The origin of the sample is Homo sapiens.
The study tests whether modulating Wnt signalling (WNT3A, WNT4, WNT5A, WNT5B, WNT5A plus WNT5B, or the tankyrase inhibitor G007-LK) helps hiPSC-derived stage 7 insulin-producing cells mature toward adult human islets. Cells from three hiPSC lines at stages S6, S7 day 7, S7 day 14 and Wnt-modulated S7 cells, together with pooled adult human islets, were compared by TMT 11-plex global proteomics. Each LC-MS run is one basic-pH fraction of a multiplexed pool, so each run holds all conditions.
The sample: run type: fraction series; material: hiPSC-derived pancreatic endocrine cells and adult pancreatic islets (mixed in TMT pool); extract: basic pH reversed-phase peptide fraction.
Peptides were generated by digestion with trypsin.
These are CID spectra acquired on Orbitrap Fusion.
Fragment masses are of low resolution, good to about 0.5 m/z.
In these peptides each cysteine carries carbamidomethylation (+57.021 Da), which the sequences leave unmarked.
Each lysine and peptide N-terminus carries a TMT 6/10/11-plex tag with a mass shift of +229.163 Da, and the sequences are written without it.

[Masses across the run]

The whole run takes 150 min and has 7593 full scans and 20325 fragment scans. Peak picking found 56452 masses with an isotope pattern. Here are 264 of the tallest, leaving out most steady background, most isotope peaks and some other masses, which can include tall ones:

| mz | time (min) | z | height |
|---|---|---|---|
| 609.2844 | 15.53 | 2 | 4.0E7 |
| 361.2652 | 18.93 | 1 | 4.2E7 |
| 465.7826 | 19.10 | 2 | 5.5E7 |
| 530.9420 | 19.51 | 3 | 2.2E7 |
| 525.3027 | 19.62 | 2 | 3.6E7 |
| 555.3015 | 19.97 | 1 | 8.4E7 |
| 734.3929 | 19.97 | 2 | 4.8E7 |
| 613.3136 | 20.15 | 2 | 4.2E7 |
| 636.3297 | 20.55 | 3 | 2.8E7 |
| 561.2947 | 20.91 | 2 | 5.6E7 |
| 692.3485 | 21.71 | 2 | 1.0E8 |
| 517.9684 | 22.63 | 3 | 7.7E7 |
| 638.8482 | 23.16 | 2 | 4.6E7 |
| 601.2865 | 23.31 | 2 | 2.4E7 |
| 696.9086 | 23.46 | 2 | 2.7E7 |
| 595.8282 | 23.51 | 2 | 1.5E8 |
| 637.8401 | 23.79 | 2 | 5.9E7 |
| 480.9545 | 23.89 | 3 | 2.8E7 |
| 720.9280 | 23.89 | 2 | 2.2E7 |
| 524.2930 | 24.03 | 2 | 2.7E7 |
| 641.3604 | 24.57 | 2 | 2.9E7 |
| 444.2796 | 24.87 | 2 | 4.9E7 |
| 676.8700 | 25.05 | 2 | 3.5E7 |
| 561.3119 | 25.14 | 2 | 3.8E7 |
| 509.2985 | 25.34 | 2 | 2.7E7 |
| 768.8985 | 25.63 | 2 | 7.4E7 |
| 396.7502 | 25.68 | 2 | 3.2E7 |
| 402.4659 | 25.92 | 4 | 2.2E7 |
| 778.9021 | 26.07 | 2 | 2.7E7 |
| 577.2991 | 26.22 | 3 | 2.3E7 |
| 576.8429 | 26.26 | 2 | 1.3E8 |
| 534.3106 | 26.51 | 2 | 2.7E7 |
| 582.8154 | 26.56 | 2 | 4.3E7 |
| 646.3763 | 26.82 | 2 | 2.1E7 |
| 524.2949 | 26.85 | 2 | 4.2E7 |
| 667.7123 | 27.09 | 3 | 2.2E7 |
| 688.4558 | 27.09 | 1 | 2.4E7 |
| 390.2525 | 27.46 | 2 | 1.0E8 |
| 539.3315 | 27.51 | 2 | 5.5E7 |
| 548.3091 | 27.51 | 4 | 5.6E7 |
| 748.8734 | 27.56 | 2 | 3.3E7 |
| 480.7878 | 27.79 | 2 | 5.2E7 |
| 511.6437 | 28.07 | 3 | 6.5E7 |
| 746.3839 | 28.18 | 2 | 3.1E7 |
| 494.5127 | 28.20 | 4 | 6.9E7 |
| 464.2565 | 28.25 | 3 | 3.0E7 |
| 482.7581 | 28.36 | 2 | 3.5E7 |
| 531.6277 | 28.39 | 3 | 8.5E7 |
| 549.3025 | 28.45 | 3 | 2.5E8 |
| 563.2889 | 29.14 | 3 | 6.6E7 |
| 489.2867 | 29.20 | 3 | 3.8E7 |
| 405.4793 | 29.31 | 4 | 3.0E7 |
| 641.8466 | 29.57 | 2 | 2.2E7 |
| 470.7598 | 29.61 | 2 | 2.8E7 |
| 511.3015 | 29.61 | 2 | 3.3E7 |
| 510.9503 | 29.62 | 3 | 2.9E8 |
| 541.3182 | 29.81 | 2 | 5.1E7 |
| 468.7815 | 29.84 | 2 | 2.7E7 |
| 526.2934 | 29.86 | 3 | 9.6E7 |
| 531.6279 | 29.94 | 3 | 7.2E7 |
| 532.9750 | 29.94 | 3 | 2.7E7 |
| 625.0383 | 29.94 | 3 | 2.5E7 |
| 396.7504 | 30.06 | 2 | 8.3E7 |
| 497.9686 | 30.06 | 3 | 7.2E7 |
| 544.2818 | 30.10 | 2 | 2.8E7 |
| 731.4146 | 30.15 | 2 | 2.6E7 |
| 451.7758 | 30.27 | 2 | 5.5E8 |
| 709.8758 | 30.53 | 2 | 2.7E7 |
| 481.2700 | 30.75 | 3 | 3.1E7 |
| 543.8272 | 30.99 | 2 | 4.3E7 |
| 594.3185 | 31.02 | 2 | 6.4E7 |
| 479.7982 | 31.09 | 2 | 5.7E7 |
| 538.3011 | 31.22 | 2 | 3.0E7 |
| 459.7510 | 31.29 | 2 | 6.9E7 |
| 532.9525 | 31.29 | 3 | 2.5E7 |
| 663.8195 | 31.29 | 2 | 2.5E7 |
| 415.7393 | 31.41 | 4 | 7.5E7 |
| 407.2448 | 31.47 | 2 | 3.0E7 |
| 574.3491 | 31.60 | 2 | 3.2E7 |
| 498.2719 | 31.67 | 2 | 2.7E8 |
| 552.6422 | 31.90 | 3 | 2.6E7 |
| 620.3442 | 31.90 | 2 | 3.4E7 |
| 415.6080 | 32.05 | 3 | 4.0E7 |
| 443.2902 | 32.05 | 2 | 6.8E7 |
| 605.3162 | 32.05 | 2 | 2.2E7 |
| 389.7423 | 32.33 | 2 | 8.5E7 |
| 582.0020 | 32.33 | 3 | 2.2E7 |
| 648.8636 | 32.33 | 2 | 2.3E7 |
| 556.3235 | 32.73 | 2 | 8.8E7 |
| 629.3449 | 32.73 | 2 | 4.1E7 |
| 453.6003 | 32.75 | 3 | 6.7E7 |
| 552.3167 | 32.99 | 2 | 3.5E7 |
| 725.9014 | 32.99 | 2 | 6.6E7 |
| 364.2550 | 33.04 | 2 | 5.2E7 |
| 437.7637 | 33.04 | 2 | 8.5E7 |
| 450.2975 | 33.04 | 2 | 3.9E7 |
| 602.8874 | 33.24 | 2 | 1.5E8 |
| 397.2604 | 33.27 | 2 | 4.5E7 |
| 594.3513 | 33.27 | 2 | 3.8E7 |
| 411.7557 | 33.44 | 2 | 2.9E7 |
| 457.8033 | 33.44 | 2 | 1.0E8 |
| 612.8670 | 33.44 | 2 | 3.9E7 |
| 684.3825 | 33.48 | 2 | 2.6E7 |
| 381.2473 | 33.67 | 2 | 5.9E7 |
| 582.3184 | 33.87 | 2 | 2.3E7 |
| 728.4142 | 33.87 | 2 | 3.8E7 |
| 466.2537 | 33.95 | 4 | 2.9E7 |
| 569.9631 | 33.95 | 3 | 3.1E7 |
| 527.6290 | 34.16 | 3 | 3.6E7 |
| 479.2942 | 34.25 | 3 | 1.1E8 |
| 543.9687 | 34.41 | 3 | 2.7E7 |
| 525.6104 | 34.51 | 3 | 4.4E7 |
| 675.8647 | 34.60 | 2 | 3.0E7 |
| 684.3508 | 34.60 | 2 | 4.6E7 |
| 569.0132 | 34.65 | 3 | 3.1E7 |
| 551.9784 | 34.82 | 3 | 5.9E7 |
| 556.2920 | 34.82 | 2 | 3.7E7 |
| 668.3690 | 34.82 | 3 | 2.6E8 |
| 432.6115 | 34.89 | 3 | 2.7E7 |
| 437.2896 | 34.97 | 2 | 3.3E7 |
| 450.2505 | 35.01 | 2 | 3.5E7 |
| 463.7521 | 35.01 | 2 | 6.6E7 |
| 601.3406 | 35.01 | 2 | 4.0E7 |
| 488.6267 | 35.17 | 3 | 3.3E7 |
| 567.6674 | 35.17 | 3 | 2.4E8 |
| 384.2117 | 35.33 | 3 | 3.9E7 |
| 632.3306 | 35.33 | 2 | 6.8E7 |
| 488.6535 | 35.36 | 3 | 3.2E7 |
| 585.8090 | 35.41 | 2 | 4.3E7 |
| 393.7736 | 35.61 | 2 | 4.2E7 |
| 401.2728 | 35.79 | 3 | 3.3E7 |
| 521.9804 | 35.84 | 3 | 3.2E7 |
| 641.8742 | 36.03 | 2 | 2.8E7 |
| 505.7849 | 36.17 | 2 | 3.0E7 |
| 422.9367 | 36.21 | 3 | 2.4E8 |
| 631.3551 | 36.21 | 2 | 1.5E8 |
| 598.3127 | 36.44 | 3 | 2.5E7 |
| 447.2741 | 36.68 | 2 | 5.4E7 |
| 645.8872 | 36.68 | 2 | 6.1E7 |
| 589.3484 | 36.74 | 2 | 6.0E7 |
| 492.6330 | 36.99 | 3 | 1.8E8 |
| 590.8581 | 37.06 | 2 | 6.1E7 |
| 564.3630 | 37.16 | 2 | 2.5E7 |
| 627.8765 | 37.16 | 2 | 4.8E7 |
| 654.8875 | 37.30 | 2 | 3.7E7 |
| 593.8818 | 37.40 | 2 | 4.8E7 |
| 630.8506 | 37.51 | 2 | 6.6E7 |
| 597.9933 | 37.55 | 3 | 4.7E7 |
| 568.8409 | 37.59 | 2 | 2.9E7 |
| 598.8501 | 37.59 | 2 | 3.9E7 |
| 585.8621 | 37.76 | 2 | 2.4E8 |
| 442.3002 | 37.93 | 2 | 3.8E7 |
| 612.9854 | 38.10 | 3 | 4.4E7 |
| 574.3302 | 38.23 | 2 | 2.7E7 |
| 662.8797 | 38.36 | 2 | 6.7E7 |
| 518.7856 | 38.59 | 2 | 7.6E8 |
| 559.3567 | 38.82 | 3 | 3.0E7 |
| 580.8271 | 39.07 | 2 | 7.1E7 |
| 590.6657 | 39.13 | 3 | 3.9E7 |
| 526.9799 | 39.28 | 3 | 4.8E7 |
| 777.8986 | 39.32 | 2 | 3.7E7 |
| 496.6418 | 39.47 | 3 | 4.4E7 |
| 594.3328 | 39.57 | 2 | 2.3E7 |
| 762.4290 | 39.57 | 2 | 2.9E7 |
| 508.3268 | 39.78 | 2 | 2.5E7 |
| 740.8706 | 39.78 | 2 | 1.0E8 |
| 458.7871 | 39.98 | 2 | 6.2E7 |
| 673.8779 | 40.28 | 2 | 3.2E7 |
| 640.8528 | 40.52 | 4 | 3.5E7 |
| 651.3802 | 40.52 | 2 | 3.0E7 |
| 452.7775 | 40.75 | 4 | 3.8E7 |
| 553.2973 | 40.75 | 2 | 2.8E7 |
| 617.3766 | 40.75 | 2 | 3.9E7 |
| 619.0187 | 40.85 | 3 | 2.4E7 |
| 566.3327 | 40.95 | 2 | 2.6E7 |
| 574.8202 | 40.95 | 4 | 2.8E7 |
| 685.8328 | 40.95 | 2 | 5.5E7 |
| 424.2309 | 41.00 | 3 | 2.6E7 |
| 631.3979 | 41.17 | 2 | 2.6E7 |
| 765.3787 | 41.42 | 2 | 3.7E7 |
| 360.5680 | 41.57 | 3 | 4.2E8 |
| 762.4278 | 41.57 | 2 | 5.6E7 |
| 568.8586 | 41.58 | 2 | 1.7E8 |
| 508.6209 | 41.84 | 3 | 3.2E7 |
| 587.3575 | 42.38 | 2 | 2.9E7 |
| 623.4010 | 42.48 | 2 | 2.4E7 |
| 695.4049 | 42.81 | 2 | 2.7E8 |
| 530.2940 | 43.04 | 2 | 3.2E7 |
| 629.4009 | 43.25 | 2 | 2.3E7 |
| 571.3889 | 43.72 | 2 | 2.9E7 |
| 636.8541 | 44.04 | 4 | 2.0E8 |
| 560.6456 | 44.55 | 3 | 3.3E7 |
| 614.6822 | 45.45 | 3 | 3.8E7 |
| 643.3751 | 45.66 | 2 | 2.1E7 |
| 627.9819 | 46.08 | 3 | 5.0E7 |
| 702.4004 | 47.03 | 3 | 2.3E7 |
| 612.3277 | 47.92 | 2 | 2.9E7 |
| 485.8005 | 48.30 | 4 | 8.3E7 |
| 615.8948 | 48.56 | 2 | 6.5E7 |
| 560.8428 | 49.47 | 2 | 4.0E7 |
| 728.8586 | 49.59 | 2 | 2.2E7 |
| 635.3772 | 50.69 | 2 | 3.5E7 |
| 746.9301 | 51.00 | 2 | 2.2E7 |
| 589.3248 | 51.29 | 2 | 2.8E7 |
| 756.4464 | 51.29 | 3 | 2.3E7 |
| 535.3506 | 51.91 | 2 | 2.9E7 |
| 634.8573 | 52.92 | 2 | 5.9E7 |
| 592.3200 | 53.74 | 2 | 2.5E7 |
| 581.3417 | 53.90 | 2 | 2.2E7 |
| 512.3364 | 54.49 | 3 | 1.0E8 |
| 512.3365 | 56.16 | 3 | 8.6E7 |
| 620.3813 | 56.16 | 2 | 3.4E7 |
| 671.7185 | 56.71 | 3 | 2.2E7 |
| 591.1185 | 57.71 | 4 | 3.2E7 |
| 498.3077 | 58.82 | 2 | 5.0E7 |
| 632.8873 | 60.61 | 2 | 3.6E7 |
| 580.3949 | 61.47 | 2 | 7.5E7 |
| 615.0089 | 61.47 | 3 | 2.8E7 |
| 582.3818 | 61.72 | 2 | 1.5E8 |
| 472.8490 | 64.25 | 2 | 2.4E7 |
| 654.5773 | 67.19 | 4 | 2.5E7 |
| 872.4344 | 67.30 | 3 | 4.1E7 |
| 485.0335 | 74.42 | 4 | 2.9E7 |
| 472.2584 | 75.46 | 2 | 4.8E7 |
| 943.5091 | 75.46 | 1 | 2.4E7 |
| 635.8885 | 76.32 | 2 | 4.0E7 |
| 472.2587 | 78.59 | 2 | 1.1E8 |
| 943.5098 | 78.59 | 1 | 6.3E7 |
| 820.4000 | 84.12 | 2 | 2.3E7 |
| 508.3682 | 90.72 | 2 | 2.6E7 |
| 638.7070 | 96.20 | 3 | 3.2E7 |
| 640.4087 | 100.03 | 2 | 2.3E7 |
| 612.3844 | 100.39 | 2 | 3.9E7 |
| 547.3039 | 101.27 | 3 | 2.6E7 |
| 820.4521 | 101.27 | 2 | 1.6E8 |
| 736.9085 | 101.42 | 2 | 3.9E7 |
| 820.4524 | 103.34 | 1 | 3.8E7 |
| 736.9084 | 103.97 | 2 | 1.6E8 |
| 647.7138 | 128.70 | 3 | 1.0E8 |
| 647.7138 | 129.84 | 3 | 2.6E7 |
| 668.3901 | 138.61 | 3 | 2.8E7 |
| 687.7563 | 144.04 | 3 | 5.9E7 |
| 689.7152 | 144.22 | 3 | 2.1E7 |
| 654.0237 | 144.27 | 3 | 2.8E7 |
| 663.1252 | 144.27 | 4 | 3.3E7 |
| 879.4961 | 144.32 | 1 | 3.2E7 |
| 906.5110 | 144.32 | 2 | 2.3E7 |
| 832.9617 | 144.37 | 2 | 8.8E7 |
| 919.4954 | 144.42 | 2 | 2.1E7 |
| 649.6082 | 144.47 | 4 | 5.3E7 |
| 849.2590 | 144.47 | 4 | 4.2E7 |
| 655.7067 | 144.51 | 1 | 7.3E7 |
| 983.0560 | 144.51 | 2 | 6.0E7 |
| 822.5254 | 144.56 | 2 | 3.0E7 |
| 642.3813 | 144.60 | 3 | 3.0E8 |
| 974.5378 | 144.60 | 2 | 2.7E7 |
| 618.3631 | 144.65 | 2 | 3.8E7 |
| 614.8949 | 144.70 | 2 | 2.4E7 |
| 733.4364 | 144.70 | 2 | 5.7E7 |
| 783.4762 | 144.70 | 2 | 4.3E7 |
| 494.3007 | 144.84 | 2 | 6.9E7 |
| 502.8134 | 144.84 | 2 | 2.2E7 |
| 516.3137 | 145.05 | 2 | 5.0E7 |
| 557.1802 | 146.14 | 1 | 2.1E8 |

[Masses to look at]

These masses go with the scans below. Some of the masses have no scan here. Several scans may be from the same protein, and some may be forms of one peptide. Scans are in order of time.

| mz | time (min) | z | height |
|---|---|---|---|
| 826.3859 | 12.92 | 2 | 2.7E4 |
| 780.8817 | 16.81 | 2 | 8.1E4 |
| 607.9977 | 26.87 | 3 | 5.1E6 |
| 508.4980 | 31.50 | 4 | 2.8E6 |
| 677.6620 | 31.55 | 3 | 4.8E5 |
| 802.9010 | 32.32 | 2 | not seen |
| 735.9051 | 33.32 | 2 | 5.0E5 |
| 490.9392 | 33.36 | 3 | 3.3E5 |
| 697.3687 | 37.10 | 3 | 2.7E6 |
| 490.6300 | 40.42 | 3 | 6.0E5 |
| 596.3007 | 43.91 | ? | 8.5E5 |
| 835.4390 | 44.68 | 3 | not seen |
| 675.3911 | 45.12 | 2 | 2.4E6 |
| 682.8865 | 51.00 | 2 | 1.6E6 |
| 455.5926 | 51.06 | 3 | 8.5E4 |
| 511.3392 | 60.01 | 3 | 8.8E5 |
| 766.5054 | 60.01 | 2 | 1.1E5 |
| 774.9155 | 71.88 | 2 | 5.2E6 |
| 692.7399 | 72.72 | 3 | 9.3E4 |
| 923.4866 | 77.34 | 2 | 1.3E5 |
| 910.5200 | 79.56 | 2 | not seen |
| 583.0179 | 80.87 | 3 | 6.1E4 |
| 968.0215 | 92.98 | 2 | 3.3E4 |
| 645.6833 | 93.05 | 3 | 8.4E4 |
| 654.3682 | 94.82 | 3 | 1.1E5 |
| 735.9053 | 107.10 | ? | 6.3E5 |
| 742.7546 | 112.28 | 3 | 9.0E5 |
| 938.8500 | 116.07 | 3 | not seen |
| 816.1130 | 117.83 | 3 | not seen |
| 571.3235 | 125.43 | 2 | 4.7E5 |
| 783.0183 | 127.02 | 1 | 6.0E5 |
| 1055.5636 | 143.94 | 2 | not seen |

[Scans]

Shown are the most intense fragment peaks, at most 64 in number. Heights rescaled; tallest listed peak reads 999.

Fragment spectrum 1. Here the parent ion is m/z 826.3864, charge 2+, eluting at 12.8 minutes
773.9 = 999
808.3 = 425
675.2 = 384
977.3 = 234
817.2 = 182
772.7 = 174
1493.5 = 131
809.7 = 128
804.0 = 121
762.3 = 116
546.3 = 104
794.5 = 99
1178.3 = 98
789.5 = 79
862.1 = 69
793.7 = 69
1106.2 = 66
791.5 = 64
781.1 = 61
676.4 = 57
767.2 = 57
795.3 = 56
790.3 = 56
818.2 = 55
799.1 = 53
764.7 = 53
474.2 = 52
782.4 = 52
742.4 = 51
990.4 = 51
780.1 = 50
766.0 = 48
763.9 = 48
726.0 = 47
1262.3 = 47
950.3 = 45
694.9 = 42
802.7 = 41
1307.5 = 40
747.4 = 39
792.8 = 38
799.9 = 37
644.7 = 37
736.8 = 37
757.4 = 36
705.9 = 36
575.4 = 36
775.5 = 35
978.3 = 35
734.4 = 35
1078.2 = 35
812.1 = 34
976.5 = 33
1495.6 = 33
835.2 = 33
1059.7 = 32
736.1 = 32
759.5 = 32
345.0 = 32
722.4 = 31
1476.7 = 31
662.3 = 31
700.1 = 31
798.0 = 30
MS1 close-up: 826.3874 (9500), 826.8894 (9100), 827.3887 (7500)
Proposed peptide: DETSAEDEGVSQR
Confidence: 99%
Peak assignments: 345.0 b1 | 474.2 b2 | 546.3 y5 | 662.3 b4 | 675.2 y6 | 676.4 y6 13C | 817.2 parent-H2O²⁺ | 977.3 b7 | 978.3 b7 13C | 990.4 y9 | 1106.2 b8 | 1178.3 y11 | 1262.3 b10 | 1307.5 y12

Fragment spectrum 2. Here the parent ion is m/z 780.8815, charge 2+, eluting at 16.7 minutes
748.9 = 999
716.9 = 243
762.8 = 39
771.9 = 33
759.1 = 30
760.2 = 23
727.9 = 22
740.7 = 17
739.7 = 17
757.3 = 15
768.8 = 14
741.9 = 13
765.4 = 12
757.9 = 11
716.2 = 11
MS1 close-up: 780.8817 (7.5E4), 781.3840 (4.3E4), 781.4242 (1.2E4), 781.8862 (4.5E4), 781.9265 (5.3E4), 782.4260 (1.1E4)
Proposed peptide: LM[Oxidation]SQSM[Oxidation]SSVSSR
Confidence: 60%
Peak assignments: 771.9 parent-H2O²⁺

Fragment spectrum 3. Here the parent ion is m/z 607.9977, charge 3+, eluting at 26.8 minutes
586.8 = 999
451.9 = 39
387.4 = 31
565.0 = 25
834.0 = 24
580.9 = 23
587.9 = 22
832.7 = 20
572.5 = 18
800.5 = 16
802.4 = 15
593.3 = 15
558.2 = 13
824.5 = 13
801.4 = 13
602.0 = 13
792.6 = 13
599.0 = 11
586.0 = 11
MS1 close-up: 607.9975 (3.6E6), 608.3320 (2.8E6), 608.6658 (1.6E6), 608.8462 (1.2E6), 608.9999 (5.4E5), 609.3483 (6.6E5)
Proposed peptide: SEM[Oxidation]TPEELQKR
Confidence: 90%
Peak assignments: 565.0 y7²⁺

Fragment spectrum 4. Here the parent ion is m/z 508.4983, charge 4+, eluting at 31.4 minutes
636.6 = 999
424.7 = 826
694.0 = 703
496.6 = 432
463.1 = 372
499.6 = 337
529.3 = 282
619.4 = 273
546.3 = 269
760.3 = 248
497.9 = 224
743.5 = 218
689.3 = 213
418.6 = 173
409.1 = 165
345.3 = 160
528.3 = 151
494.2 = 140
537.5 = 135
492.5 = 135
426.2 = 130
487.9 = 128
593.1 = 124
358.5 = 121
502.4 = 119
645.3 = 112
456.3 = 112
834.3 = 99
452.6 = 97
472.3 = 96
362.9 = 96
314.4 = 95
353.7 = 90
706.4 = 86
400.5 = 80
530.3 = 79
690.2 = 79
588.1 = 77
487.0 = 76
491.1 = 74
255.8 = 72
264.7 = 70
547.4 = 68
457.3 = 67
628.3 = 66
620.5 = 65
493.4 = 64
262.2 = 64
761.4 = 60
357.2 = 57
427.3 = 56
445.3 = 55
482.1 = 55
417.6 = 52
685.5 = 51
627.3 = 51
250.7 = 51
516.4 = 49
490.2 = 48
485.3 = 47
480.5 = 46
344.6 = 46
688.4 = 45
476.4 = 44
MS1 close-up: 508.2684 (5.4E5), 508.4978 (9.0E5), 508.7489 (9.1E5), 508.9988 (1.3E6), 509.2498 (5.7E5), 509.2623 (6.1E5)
Proposed peptide: QSTVDPTHCPYGHFR
Confidence: 99%
Peak assignments: 424.7 y10³⁺ | 445.3 b2 | 463.1 y11³⁺ | 516.4 y4 | 537.5 y8²⁺ | 546.3 b3 | 547.4 b3 13C | 619.4 b9-H2O²⁺ | 636.6 y10²⁺ | 645.3 b4 | 694.0 y11²⁺ | 743.5 y12²⁺ | 760.3 b5 | 761.4 b5 13C

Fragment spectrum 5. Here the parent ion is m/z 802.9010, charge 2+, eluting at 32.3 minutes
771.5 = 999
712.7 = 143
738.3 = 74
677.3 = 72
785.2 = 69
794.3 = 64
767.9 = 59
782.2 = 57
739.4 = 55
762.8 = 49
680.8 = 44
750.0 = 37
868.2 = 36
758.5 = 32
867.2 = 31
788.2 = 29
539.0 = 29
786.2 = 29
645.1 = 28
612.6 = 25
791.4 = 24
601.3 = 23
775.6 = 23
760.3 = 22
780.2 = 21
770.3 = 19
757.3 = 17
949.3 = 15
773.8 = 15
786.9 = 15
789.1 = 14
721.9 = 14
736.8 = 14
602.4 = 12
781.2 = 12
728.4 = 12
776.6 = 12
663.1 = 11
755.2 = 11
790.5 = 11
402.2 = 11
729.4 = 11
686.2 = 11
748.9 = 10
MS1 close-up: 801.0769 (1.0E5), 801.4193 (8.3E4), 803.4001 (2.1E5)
Proposed peptide: AAASAHPLQM[Oxidation]EAY
Confidence: 99%
Peak assignments: 601.3 b5 | 602.4 b5 13C | 712.7 b12²⁺ | 738.3 b6

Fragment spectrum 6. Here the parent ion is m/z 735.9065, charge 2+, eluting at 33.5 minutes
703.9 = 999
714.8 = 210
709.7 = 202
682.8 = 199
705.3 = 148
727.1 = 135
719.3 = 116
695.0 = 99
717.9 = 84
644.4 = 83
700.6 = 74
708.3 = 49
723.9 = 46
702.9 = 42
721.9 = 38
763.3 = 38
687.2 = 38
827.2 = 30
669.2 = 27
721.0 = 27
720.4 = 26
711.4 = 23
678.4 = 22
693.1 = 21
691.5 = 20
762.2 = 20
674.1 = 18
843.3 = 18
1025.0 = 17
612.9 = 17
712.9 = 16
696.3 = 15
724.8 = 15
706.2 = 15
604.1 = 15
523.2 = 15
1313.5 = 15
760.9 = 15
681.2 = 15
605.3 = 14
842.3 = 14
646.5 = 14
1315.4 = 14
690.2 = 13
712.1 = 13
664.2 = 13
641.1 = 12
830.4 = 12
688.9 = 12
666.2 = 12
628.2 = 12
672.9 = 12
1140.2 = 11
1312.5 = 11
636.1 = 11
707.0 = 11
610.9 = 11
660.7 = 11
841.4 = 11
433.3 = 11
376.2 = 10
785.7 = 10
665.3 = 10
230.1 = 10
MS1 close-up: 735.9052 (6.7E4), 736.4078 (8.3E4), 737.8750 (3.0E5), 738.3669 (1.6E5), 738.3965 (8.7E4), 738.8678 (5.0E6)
Proposed peptide: TM[Oxidation]YSVPNGK
Confidence: 90%
Peak assignments: 644.4 y4 | 727.1 parent-H2O²⁺ | 827.2 b5

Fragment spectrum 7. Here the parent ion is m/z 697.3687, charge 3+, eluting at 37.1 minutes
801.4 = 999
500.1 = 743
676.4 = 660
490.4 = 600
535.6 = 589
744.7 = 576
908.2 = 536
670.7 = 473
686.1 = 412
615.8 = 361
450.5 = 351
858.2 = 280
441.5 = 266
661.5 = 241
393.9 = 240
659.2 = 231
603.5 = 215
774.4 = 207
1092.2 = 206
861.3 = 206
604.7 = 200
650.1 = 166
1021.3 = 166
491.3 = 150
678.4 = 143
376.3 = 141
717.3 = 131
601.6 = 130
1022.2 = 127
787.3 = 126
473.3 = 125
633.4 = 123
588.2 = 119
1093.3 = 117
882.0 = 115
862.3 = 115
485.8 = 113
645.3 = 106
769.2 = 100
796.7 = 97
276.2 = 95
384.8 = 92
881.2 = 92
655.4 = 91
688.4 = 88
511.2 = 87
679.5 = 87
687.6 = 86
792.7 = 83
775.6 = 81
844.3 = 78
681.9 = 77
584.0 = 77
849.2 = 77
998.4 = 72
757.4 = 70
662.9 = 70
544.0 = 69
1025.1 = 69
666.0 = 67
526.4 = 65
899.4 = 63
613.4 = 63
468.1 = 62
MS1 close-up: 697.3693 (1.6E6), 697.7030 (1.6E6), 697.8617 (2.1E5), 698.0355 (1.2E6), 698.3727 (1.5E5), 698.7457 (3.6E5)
Proposed peptide: M[Oxidation]GQHSLVACSGNLNK
Confidence: 99%
Peak assignments: 376.3 y1 | 450.5 b6²⁺ | 490.4 y2 | 491.3 y2 13C | 500.1 b7²⁺ | 511.2 y7²⁺ | 535.6 b8²⁺ | 544.0 b3-H2O | 603.5 y3 | 615.8 b9²⁺ | 659.2 b10²⁺ | 678.4 b11-H2O²⁺ | 717.3 y4 | 744.7 b12²⁺ | 757.4 y5-NH3 | 769.2 b5-NH3 | 774.4 y5 | 775.6 y5 13C | 844.3 y6-NH3 | 858.2 b14²⁺ | 861.3 y6 | 862.3 y6 13C | 899.4 b6 | 998.4 b7 | 1021.3 y7 | 1022.2 y7 13C

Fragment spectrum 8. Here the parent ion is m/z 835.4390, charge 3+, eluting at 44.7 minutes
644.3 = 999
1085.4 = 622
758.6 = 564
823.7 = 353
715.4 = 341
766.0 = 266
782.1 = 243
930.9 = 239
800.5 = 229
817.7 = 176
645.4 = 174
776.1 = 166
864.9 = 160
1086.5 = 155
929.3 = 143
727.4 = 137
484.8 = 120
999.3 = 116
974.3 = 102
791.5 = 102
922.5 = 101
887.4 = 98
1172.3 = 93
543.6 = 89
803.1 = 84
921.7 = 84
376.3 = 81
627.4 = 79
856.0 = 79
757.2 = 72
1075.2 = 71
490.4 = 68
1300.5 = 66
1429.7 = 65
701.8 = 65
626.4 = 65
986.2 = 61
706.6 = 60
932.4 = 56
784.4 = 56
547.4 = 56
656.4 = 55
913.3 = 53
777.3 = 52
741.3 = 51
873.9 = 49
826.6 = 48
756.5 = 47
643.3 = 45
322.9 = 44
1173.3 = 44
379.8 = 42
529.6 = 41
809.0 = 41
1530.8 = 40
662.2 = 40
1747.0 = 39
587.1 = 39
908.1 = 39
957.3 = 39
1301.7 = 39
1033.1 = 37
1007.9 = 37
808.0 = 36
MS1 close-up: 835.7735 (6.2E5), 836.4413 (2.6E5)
Proposed peptide: GIQQATTGVSQETSENPGNK
Confidence: 99%
Peak assignments: 376.3 y1 | 379.8 y5²⁺ | 490.4 y2 | 547.4 y3 | 644.3 y4 | 645.4 y4 13C | 656.4 b4 | 715.4 b12²⁺ | 727.4 b5 | 741.3 y5-NH3 | 758.6 y5 | 766.0 b13²⁺ | 800.5 b14-H2O²⁺ or a6 | 864.9 b15-H2O²⁺ | 873.9 b15²⁺ | 887.4 y6 | 929.3 b7 | 930.9 b16²⁺ | 957.3 y7-NH3 | 974.3 y7 | 986.2 b8 | 999.3 b18-H2O²⁺ or b18-NH3²⁺ | 1007.9 b18²⁺ | 1075.2 y8 | 1085.4 b9 | 1086.5 b9 13C | 1172.3 b10 | 1173.3 b10 13C | 1300.5 b11 | 1301.7 b11 13C | 1429.7 b12 | 1530.8 b13

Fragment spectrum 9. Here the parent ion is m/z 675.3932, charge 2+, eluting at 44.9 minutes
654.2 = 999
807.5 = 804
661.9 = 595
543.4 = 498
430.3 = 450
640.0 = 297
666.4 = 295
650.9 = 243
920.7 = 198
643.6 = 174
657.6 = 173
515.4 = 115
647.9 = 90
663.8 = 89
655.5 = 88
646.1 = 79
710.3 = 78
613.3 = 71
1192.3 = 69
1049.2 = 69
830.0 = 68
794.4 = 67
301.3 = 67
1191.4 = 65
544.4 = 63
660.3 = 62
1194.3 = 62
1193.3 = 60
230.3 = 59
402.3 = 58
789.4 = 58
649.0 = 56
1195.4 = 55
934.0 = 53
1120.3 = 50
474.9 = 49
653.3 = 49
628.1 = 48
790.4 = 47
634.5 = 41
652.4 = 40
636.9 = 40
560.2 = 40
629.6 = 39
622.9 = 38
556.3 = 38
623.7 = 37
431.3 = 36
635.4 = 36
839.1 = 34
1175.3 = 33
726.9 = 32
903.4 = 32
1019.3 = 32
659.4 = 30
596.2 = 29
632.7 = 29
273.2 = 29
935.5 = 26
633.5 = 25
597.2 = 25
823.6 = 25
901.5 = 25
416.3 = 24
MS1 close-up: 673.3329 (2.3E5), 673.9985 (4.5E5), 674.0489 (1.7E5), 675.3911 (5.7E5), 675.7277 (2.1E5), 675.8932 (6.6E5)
Proposed peptide: AELPPGPGAVGR
Confidence: 99%
Peak assignments: 273.2 a1 | 301.3 b1 | 430.3 b2 | 431.3 b2 13C | 515.4 a3 | 543.4 b3 | 544.4 b3 13C | 556.3 y6 | 596.2 y7-NH3 | 613.3 y7 | 640.0 b4 | 666.4 parent-H2O²⁺ | 710.3 y8 | 794.4 b6 | 807.5 y9 | 920.7 y10

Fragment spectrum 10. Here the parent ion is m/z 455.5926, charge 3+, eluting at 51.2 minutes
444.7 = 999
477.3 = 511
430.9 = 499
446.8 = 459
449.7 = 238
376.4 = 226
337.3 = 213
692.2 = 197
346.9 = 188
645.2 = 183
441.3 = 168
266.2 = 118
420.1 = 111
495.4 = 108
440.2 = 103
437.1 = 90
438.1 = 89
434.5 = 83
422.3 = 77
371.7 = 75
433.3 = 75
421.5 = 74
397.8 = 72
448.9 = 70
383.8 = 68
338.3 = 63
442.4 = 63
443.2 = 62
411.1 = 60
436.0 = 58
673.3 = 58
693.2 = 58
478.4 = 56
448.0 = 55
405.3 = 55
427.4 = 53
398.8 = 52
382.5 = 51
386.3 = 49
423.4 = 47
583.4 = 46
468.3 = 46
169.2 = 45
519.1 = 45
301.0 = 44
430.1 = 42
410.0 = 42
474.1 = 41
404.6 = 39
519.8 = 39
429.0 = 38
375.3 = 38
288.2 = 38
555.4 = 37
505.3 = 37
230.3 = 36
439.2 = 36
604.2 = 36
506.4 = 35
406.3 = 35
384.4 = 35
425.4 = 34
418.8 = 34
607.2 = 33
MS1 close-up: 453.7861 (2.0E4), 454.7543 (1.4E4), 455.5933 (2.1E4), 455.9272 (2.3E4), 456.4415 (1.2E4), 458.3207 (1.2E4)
Proposed peptide: EWM[Oxidation]PVTK
Confidence: 85%
Peak assignments: 337.3 y4²⁺ | 346.9 b3²⁺ | 376.4 y1 | 444.7 b5²⁺ | 449.7 parent-H2O³⁺ | 477.3 y2 | 478.4 y2 13C | 495.4 b6²⁺ | 692.2 b3 | 693.2 b3 13C

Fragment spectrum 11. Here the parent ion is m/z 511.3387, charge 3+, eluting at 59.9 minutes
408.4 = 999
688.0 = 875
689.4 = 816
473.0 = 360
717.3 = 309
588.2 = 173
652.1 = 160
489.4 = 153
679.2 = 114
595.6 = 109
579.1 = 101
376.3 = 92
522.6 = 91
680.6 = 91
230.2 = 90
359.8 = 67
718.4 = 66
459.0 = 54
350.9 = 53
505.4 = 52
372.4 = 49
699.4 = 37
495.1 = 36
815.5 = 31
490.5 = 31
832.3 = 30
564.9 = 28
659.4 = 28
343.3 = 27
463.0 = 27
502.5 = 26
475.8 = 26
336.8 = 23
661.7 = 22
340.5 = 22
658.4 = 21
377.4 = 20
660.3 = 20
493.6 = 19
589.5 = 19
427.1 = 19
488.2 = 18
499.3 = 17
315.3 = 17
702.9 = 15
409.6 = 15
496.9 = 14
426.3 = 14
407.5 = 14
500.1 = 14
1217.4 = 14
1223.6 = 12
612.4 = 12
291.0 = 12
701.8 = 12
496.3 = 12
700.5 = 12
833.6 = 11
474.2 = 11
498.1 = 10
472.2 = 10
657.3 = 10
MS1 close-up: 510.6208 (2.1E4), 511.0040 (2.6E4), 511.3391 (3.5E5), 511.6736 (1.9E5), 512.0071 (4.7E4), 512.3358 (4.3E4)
Proposed peptide: LKDEVLK
Confidence: 99%
Peak assignments: 343.3 b1 | 376.3 y1 | 377.4 y1 13C | 408.4 b3²⁺ | 473.0 b4²⁺ | 489.4 y2 | 490.5 y2 13C | 505.4 parent-H2O³⁺ | 522.6 b5²⁺ | 579.1 b6²⁺ | 588.2 y3 | 595.6 y6²⁺ | 699.4 y4-H2O | 717.3 y4 | 718.4 y4 13C | 815.5 b3 | 832.3 y5

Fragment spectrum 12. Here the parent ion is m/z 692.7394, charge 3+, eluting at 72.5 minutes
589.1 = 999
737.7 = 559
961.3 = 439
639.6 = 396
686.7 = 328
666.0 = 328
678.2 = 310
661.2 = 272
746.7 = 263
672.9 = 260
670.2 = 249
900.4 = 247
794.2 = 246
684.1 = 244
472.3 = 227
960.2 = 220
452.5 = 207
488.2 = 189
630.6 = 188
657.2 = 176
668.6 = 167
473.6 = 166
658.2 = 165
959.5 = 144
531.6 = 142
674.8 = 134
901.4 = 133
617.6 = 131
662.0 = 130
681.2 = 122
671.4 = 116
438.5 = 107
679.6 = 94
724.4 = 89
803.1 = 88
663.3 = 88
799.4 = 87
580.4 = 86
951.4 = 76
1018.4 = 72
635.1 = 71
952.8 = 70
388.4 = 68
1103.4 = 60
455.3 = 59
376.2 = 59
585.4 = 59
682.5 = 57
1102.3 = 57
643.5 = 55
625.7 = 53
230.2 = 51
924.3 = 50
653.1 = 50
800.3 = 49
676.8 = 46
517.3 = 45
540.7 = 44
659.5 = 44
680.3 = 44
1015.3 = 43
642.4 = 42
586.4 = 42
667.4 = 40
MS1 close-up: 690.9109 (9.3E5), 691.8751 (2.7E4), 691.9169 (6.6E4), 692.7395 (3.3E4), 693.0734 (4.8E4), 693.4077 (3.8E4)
Proposed peptide: KTSQASDTLTIPLSR
Confidence: 99%
Peak assignments: 388.4 b3²⁺ | 452.5 b4²⁺ | 455.3 y4-NH3 | 472.3 y4 | 488.2 b5²⁺ | 531.6 b6²⁺ | 585.4 y5 | 589.1 b7²⁺ | 630.6 b8-H2O²⁺ | 639.6 b8²⁺ | 642.4 y12-H2O²⁺ | 737.7 b10-H2O²⁺ | 746.7 b10²⁺ | 794.2 b11-H2O²⁺ | 799.4 y7 | 800.3 y7 13C | 803.1 b11²⁺ | 900.4 y8 | 901.4 y8 13C

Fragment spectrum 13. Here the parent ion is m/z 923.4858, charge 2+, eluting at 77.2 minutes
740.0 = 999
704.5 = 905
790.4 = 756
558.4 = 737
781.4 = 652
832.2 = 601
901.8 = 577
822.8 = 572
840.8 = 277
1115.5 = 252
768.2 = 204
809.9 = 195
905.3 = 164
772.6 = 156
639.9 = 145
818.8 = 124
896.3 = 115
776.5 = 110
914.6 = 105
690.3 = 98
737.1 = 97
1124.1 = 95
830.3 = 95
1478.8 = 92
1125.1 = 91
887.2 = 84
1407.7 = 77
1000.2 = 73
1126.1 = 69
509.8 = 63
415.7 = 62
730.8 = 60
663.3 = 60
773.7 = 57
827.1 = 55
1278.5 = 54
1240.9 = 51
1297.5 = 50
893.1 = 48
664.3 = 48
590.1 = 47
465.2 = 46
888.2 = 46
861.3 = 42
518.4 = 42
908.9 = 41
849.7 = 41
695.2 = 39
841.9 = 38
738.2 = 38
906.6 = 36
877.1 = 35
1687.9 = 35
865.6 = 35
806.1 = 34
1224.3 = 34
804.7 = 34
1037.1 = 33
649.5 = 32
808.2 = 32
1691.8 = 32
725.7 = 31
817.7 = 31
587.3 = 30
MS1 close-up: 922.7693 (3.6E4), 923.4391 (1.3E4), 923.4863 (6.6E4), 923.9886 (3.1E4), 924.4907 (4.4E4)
Proposed peptide: EFYSASVAEDAAK
Confidence: 50%
Peak assignments: 518.4 y3 | 896.3 b6-H2O

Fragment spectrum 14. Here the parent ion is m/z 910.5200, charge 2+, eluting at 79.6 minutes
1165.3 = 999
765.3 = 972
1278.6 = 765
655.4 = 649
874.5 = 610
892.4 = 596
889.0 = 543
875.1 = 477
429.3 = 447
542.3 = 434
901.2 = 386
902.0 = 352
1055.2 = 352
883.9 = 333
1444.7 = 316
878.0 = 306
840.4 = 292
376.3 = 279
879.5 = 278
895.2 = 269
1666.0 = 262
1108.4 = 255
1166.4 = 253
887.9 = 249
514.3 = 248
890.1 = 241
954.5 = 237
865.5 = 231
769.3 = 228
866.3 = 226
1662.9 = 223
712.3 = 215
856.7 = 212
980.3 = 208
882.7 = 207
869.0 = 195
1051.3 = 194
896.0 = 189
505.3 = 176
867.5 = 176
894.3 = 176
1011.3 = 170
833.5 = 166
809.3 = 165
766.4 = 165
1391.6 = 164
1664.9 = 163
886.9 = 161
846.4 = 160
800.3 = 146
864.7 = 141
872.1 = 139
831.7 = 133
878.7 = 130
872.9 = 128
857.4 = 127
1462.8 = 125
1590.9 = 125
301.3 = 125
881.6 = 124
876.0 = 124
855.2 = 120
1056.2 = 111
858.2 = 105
Proposed peptide: AQILGGANTPYEK
Confidence: 99%
Peak assignments: 301.3 b1 | 376.3 y1 | 429.3 b2 | 505.3 y2 | 514.3 a3 | 542.3 b3 | 655.4 b4 | 712.3 b5 | 765.3 y4 | 766.4 y4 13C | 769.3 b6 | 840.4 b7 | 866.3 y5 | 901.2 parent-H2O²⁺ | 954.5 b8 | 980.3 y6 | 1051.3 y7 | 1108.4 y8 | 1165.3 y9 | 1166.4 y9 13C | 1278.6 y10 | 1391.6 y11 | 1444.7 b12

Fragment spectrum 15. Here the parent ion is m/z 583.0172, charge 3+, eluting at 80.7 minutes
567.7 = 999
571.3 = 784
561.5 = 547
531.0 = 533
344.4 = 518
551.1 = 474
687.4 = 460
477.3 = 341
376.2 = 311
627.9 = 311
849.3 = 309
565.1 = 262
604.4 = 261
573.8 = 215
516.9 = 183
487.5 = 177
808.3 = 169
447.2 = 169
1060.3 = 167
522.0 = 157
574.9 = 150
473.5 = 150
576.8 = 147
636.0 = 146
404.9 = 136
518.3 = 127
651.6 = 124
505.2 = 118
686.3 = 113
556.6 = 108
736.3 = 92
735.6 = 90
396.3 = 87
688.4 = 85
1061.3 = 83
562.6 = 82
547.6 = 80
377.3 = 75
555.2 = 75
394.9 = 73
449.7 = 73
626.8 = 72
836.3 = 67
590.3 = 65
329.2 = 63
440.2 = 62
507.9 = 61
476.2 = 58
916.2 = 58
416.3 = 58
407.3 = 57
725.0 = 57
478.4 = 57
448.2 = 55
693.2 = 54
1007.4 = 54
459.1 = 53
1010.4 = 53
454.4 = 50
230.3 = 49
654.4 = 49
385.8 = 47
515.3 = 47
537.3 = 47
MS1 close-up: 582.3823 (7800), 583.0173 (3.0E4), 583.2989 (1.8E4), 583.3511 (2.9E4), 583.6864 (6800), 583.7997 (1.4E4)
Proposed peptide: SVTLGTQGSPITK
Confidence: 99%
Peak assignments: 344.4 y4²⁺ or b5²⁺ | 376.2 y1 | 377.3 y1 13C | 385.8 b6-H2O²⁺ | 394.9 b6²⁺ | 407.3 y6-H2O²⁺ | 449.7 b7-H2O²⁺ | 477.3 y2 | 478.4 y2 13C | 487.5 b8²⁺ | 522.0 b9-H2O²⁺ or y8-H2O²⁺ | 531.0 y8²⁺ or b9²⁺ | 590.3 y3 | 626.8 b11-H2O²⁺ | 636.0 b11²⁺ | 686.3 b12²⁺ | 687.4 y4 or b5 | 1060.3 b9 or y8

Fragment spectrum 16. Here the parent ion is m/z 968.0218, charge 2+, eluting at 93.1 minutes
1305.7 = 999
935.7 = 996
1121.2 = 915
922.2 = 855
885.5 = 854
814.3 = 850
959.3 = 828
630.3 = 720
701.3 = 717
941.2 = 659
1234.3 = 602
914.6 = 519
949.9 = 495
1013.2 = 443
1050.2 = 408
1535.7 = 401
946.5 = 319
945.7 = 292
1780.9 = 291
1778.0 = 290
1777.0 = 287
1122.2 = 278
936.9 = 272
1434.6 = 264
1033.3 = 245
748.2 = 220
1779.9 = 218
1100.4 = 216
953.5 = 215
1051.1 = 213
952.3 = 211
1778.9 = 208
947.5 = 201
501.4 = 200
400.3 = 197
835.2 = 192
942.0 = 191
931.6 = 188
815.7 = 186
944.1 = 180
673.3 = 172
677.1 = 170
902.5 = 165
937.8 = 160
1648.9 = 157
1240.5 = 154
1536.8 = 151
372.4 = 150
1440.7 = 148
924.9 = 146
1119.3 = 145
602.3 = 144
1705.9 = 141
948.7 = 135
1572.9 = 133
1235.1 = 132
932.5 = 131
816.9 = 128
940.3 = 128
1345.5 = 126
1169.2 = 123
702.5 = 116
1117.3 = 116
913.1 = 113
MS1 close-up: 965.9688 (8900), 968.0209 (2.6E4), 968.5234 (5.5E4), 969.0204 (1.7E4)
Proposed peptide: GLTEALAQSSASLNSTR
Confidence: 99%
Peak assignments: 400.3 b2 | 501.4 b3 | 602.3 a4 | 630.3 b4 | 673.3 a5 | 677.1 y6 | 701.3 b5 | 702.5 b5 13C | 748.2 y7 | 814.3 b6 | 835.2 y8 | 885.5 b7 | 922.2 y9 | 959.3 parent-H2O²⁺ | 1013.2 b8 | 1050.2 y10 | 1051.1 y10 13C | 1100.4 b9 | 1121.2 y11 | 1122.2 y11 13C | 1234.3 y12 | 1235.1 y12 13C | 1240.5 b11-H2O | 1305.7 y13 | 1345.5 b12 | 1434.6 y14 | 1440.7 b13-H2O | 1535.7 y15 | 1536.8 y15 13C | 1572.9 b14 | 1648.9 y16

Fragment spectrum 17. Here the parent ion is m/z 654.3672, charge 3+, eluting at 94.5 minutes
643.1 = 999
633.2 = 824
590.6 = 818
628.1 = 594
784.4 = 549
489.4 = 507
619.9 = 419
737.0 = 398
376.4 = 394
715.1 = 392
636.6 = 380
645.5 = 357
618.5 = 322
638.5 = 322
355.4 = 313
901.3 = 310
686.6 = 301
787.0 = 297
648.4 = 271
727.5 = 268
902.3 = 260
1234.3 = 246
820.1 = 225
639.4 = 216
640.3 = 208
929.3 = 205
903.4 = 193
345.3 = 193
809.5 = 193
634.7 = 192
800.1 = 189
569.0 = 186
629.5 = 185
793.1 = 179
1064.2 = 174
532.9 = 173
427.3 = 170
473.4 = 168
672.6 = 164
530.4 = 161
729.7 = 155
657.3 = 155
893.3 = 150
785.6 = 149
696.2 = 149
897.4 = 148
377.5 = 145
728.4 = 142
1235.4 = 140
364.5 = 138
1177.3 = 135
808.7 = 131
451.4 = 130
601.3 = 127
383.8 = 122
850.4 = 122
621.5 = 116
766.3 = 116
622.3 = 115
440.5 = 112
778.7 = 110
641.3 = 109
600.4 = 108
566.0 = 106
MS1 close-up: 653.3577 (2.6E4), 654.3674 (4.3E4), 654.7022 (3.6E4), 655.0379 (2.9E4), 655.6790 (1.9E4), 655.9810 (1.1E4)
Proposed peptide: DPSQPFYLGHTIK
Confidence: 99%
Peak assignments: 345.3 b1 | 364.5 y4²⁺ | 376.4 y1 | 377.5 y1 13C | 451.4 b6²⁺ | 489.4 y2 | 532.9 b7²⁺ | 590.6 y3 | 648.4 parent-H2O³⁺ | 657.3 b4 | 686.6 b10²⁺ | 727.5 y4 | 728.4 y4 13C | 737.0 b11²⁺ | 784.4 y5 | 785.6 y5 13C | 901.3 b6

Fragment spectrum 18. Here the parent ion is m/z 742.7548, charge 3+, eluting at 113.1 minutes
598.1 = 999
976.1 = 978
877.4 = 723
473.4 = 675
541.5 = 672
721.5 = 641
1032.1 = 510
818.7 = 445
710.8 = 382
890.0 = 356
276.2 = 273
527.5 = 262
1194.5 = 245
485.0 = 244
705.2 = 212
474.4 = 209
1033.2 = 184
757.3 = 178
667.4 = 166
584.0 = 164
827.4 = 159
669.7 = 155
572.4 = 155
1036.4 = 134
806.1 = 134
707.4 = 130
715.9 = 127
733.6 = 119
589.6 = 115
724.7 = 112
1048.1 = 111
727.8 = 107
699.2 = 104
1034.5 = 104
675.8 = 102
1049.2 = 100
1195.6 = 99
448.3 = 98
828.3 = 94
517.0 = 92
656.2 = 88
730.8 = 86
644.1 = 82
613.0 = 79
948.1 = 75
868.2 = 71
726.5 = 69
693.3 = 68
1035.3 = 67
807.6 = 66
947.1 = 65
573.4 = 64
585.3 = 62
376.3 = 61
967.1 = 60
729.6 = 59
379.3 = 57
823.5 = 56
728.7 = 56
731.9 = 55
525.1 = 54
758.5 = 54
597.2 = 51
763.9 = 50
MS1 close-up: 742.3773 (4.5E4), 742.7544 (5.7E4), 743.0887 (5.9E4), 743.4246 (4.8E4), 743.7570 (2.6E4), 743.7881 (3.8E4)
Proposed peptide: GKIPNLLPEGSVDGDTR
Confidence: 99%
Peak assignments: 276.2 y2 | 379.3 b3²⁺ | 448.3 y4 | 485.0 b5²⁺ | 517.0 y10²⁺ | 541.5 b6²⁺ | 598.1 b7²⁺ | 644.1 b2 or y6-H2O | 710.8 b9²⁺ | 757.3 b3 | 806.1 y8 | 823.5 b12-H2O²⁺ | 890.0 b13²⁺ | 967.1 b15-H2O²⁺ | 976.1 b15²⁺ | 1032.1 y10 | 1033.2 y10 13C | 1194.5 b7 | 1195.6 b7 13C

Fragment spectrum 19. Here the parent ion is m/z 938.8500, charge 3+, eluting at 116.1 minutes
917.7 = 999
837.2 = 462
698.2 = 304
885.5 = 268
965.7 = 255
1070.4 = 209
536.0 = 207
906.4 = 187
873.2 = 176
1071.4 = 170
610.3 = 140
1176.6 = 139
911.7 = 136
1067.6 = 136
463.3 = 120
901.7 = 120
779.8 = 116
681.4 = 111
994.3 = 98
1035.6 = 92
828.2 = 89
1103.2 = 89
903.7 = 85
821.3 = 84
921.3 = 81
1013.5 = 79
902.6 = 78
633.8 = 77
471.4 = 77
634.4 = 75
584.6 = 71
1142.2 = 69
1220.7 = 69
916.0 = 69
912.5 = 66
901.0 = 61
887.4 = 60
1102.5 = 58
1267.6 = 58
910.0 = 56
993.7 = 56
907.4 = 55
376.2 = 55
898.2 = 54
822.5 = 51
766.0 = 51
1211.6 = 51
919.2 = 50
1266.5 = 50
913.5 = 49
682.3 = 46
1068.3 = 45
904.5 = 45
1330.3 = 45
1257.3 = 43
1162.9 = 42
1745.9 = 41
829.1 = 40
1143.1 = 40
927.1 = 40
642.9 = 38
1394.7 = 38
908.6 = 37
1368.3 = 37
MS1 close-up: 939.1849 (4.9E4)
Proposed peptide: KQLIEPVQYDEQGM[Oxidation]AFSK
Confidence: 99%
Peak assignments: 376.2 y1 | 463.3 y2 | 471.4 b4²⁺ | 536.0 b5²⁺ | 610.3 y3 | 633.8 b7²⁺ | 681.4 y4 | 682.3 y4 13C | 698.2 b8²⁺ | 766.0 y11-H2O²⁺ | 779.8 b9²⁺ | 828.2 y5 or b10-H2O²⁺ | 837.2 b10²⁺ | 873.2 y13²⁺ | 885.5 y6 | 901.7 b11²⁺ | 965.7 b12²⁺ | 994.3 b13²⁺ or y15²⁺ | 1013.5 y7 | 1067.6 b14²⁺ | 1070.4 b5 | 1071.4 b5 13C | 1103.2 b15²⁺ | 1176.6 b16²⁺ | 1394.7 b8

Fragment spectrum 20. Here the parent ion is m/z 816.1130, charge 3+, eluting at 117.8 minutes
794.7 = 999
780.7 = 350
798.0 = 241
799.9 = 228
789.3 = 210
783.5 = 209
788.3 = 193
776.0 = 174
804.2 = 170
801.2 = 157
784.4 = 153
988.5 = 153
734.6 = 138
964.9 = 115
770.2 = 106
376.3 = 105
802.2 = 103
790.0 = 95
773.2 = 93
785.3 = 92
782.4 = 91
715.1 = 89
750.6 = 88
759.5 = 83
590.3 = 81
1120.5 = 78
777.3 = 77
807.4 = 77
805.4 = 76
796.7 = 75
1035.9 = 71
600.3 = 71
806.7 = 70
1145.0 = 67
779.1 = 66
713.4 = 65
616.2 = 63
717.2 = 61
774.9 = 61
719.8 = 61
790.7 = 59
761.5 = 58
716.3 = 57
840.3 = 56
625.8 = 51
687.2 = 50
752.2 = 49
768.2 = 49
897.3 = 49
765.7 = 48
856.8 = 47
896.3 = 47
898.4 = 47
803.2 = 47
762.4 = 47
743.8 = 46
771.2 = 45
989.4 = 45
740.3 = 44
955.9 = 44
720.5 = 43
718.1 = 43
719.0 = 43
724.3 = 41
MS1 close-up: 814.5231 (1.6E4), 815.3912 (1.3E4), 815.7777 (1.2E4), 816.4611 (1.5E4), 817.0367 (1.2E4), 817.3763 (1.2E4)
Proposed peptide: none found

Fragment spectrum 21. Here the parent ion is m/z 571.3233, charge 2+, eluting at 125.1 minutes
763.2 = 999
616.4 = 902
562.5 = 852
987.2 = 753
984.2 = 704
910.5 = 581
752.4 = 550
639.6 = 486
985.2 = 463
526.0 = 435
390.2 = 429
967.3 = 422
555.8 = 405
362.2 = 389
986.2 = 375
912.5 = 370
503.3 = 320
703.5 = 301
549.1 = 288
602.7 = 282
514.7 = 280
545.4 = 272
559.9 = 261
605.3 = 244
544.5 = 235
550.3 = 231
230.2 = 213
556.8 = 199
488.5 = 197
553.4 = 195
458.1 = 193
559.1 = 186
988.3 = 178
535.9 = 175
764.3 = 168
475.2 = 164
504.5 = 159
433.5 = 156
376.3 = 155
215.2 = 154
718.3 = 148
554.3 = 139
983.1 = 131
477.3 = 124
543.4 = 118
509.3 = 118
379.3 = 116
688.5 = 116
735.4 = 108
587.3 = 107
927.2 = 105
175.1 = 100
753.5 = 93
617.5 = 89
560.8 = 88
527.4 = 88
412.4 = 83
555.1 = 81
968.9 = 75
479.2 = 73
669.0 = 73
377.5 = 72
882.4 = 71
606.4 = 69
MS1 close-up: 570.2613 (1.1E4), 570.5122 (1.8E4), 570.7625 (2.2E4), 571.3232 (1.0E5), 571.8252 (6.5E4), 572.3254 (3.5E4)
Proposed peptide: CILFFGR
Confidence: 99%
Peak assignments: 175.1 y1 | 362.2 a1 | 390.2 b1 | 475.2 a2 | 503.3 b2 | 562.5 parent-H2O²⁺ | 616.4 b3 | 617.5 b3 13C | 735.4 y6-NH3 or a4 | 752.4 y6 | 753.5 y6 13C | 882.4 a5 | 910.5 b5 | 967.3 b6

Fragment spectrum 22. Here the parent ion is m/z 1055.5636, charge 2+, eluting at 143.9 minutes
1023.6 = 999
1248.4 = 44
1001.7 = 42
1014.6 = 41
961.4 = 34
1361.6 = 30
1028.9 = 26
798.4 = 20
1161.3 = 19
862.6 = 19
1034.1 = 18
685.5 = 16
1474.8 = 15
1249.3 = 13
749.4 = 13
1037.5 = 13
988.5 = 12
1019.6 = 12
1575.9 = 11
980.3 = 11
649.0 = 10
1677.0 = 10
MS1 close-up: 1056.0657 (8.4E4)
Proposed peptide: GM[Oxidation]TTLLSSLGAQCVIASR
Confidence: 90%
Peak assignments: 749.4 b5 | 961.4 y9 | 1361.6 y13

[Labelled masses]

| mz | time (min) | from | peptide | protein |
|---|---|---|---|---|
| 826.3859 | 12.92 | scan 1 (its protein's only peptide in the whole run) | DETSAEDEGVSQR | CLIC1 (rests on one peptide) |
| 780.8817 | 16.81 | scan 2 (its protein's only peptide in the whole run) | LM[Oxidation]SQSM[Oxidation]SSVSSR (uncertain) | RB1CC1, if the peptide is right (rests on one peptide) |
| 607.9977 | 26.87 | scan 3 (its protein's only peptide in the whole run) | SEM[Oxidation]TPEELQKR | SNRPD2 (rests on one peptide) |
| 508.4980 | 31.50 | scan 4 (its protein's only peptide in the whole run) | QSTVDPTHCPYGHFR | POMK (rests on one peptide) |
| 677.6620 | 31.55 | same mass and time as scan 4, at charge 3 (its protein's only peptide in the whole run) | QSTVDPTHCPYGHFR | POMK (rests on one peptide) |
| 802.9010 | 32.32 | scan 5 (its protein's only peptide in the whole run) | AAASAHPLQM[Oxidation]EAY | TCF7L2 (or a close relative) (rests on one peptide) |
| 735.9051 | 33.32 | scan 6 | TM[Oxidation]YSVPNGK | MYO9B |
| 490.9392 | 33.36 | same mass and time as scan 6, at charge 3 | TM[Oxidation]YSVPNGK | MYO9B |
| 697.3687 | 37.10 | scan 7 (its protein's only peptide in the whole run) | M[Oxidation]GQHSLVACSGNLNK | PARP2 (rests on one peptide) |
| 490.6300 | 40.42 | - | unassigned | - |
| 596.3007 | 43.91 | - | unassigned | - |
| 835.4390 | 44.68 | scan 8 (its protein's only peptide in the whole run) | GIQQATTGVSQETSENPGNK | NR3C1 (rests on one peptide) |
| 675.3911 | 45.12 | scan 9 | AELPPGPGAVGR | EIF2B4 |
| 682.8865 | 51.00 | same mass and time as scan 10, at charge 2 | EWM[Oxidation]PVTK | RPS2 |
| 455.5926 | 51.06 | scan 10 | EWM[Oxidation]PVTK | RPS2 |
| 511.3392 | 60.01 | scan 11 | LKDEVLK | RPS2 (or a close relative) |
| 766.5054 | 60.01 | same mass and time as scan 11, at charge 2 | LKDEVLK | RPS2 (or a close relative) |
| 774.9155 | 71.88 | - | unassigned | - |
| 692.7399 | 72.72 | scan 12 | KTSQASDTLTIPLSR | HECTD4 |
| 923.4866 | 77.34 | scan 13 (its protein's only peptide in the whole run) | EFYSASVAEDAAK (only a guess) | CDHR2, if the peptide is right (rests on one peptide) |
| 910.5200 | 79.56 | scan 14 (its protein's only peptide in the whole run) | AQILGGANTPYEK | UBE2T (rests on one peptide) |
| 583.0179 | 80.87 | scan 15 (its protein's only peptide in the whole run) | SVTLGTQGSPITK | ARHGEF17 (rests on one peptide) |
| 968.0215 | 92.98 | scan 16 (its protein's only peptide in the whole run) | GLTEALAQSSASLNSTR | CROCC (rests on one peptide) |
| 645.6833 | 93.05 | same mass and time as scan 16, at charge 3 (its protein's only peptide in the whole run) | GLTEALAQSSASLNSTR | CROCC (rests on one peptide) |
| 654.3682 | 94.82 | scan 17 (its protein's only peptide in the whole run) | DPSQPFYLGHTIK | C1GALT1C1 (rests on one peptide) |
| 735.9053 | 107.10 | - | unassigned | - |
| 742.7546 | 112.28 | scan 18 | GKIPNLLPEGSVDGDTR | SERPINB2 |
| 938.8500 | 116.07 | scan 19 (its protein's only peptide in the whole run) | KQLIEPVQYDEQGM[Oxidation]AFSK | MRPS9 (rests on one peptide) |
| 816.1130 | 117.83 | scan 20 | unassigned | - |
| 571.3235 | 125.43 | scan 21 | CILFFGR | SERPINB2 |
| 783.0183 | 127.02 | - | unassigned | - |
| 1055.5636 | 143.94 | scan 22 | GM[Oxidation]TTLLSSLGAQCVIASR | DECR1 |

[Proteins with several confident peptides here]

- Scans 10 and 11: 2 peptides of Small ribosomal subunit protein uS5 (RPS2, P15880). These scans cover residues 59-65 and 102-108 of its 293 residues. 1 of the peptides could also come from a close relative.
- Scans 18 and 21: 2 peptides of Plasminogen activator inhibitor 2 (SERPINB2, P05120). These scans cover residues 179-195 and 405-411 of its 415 residues.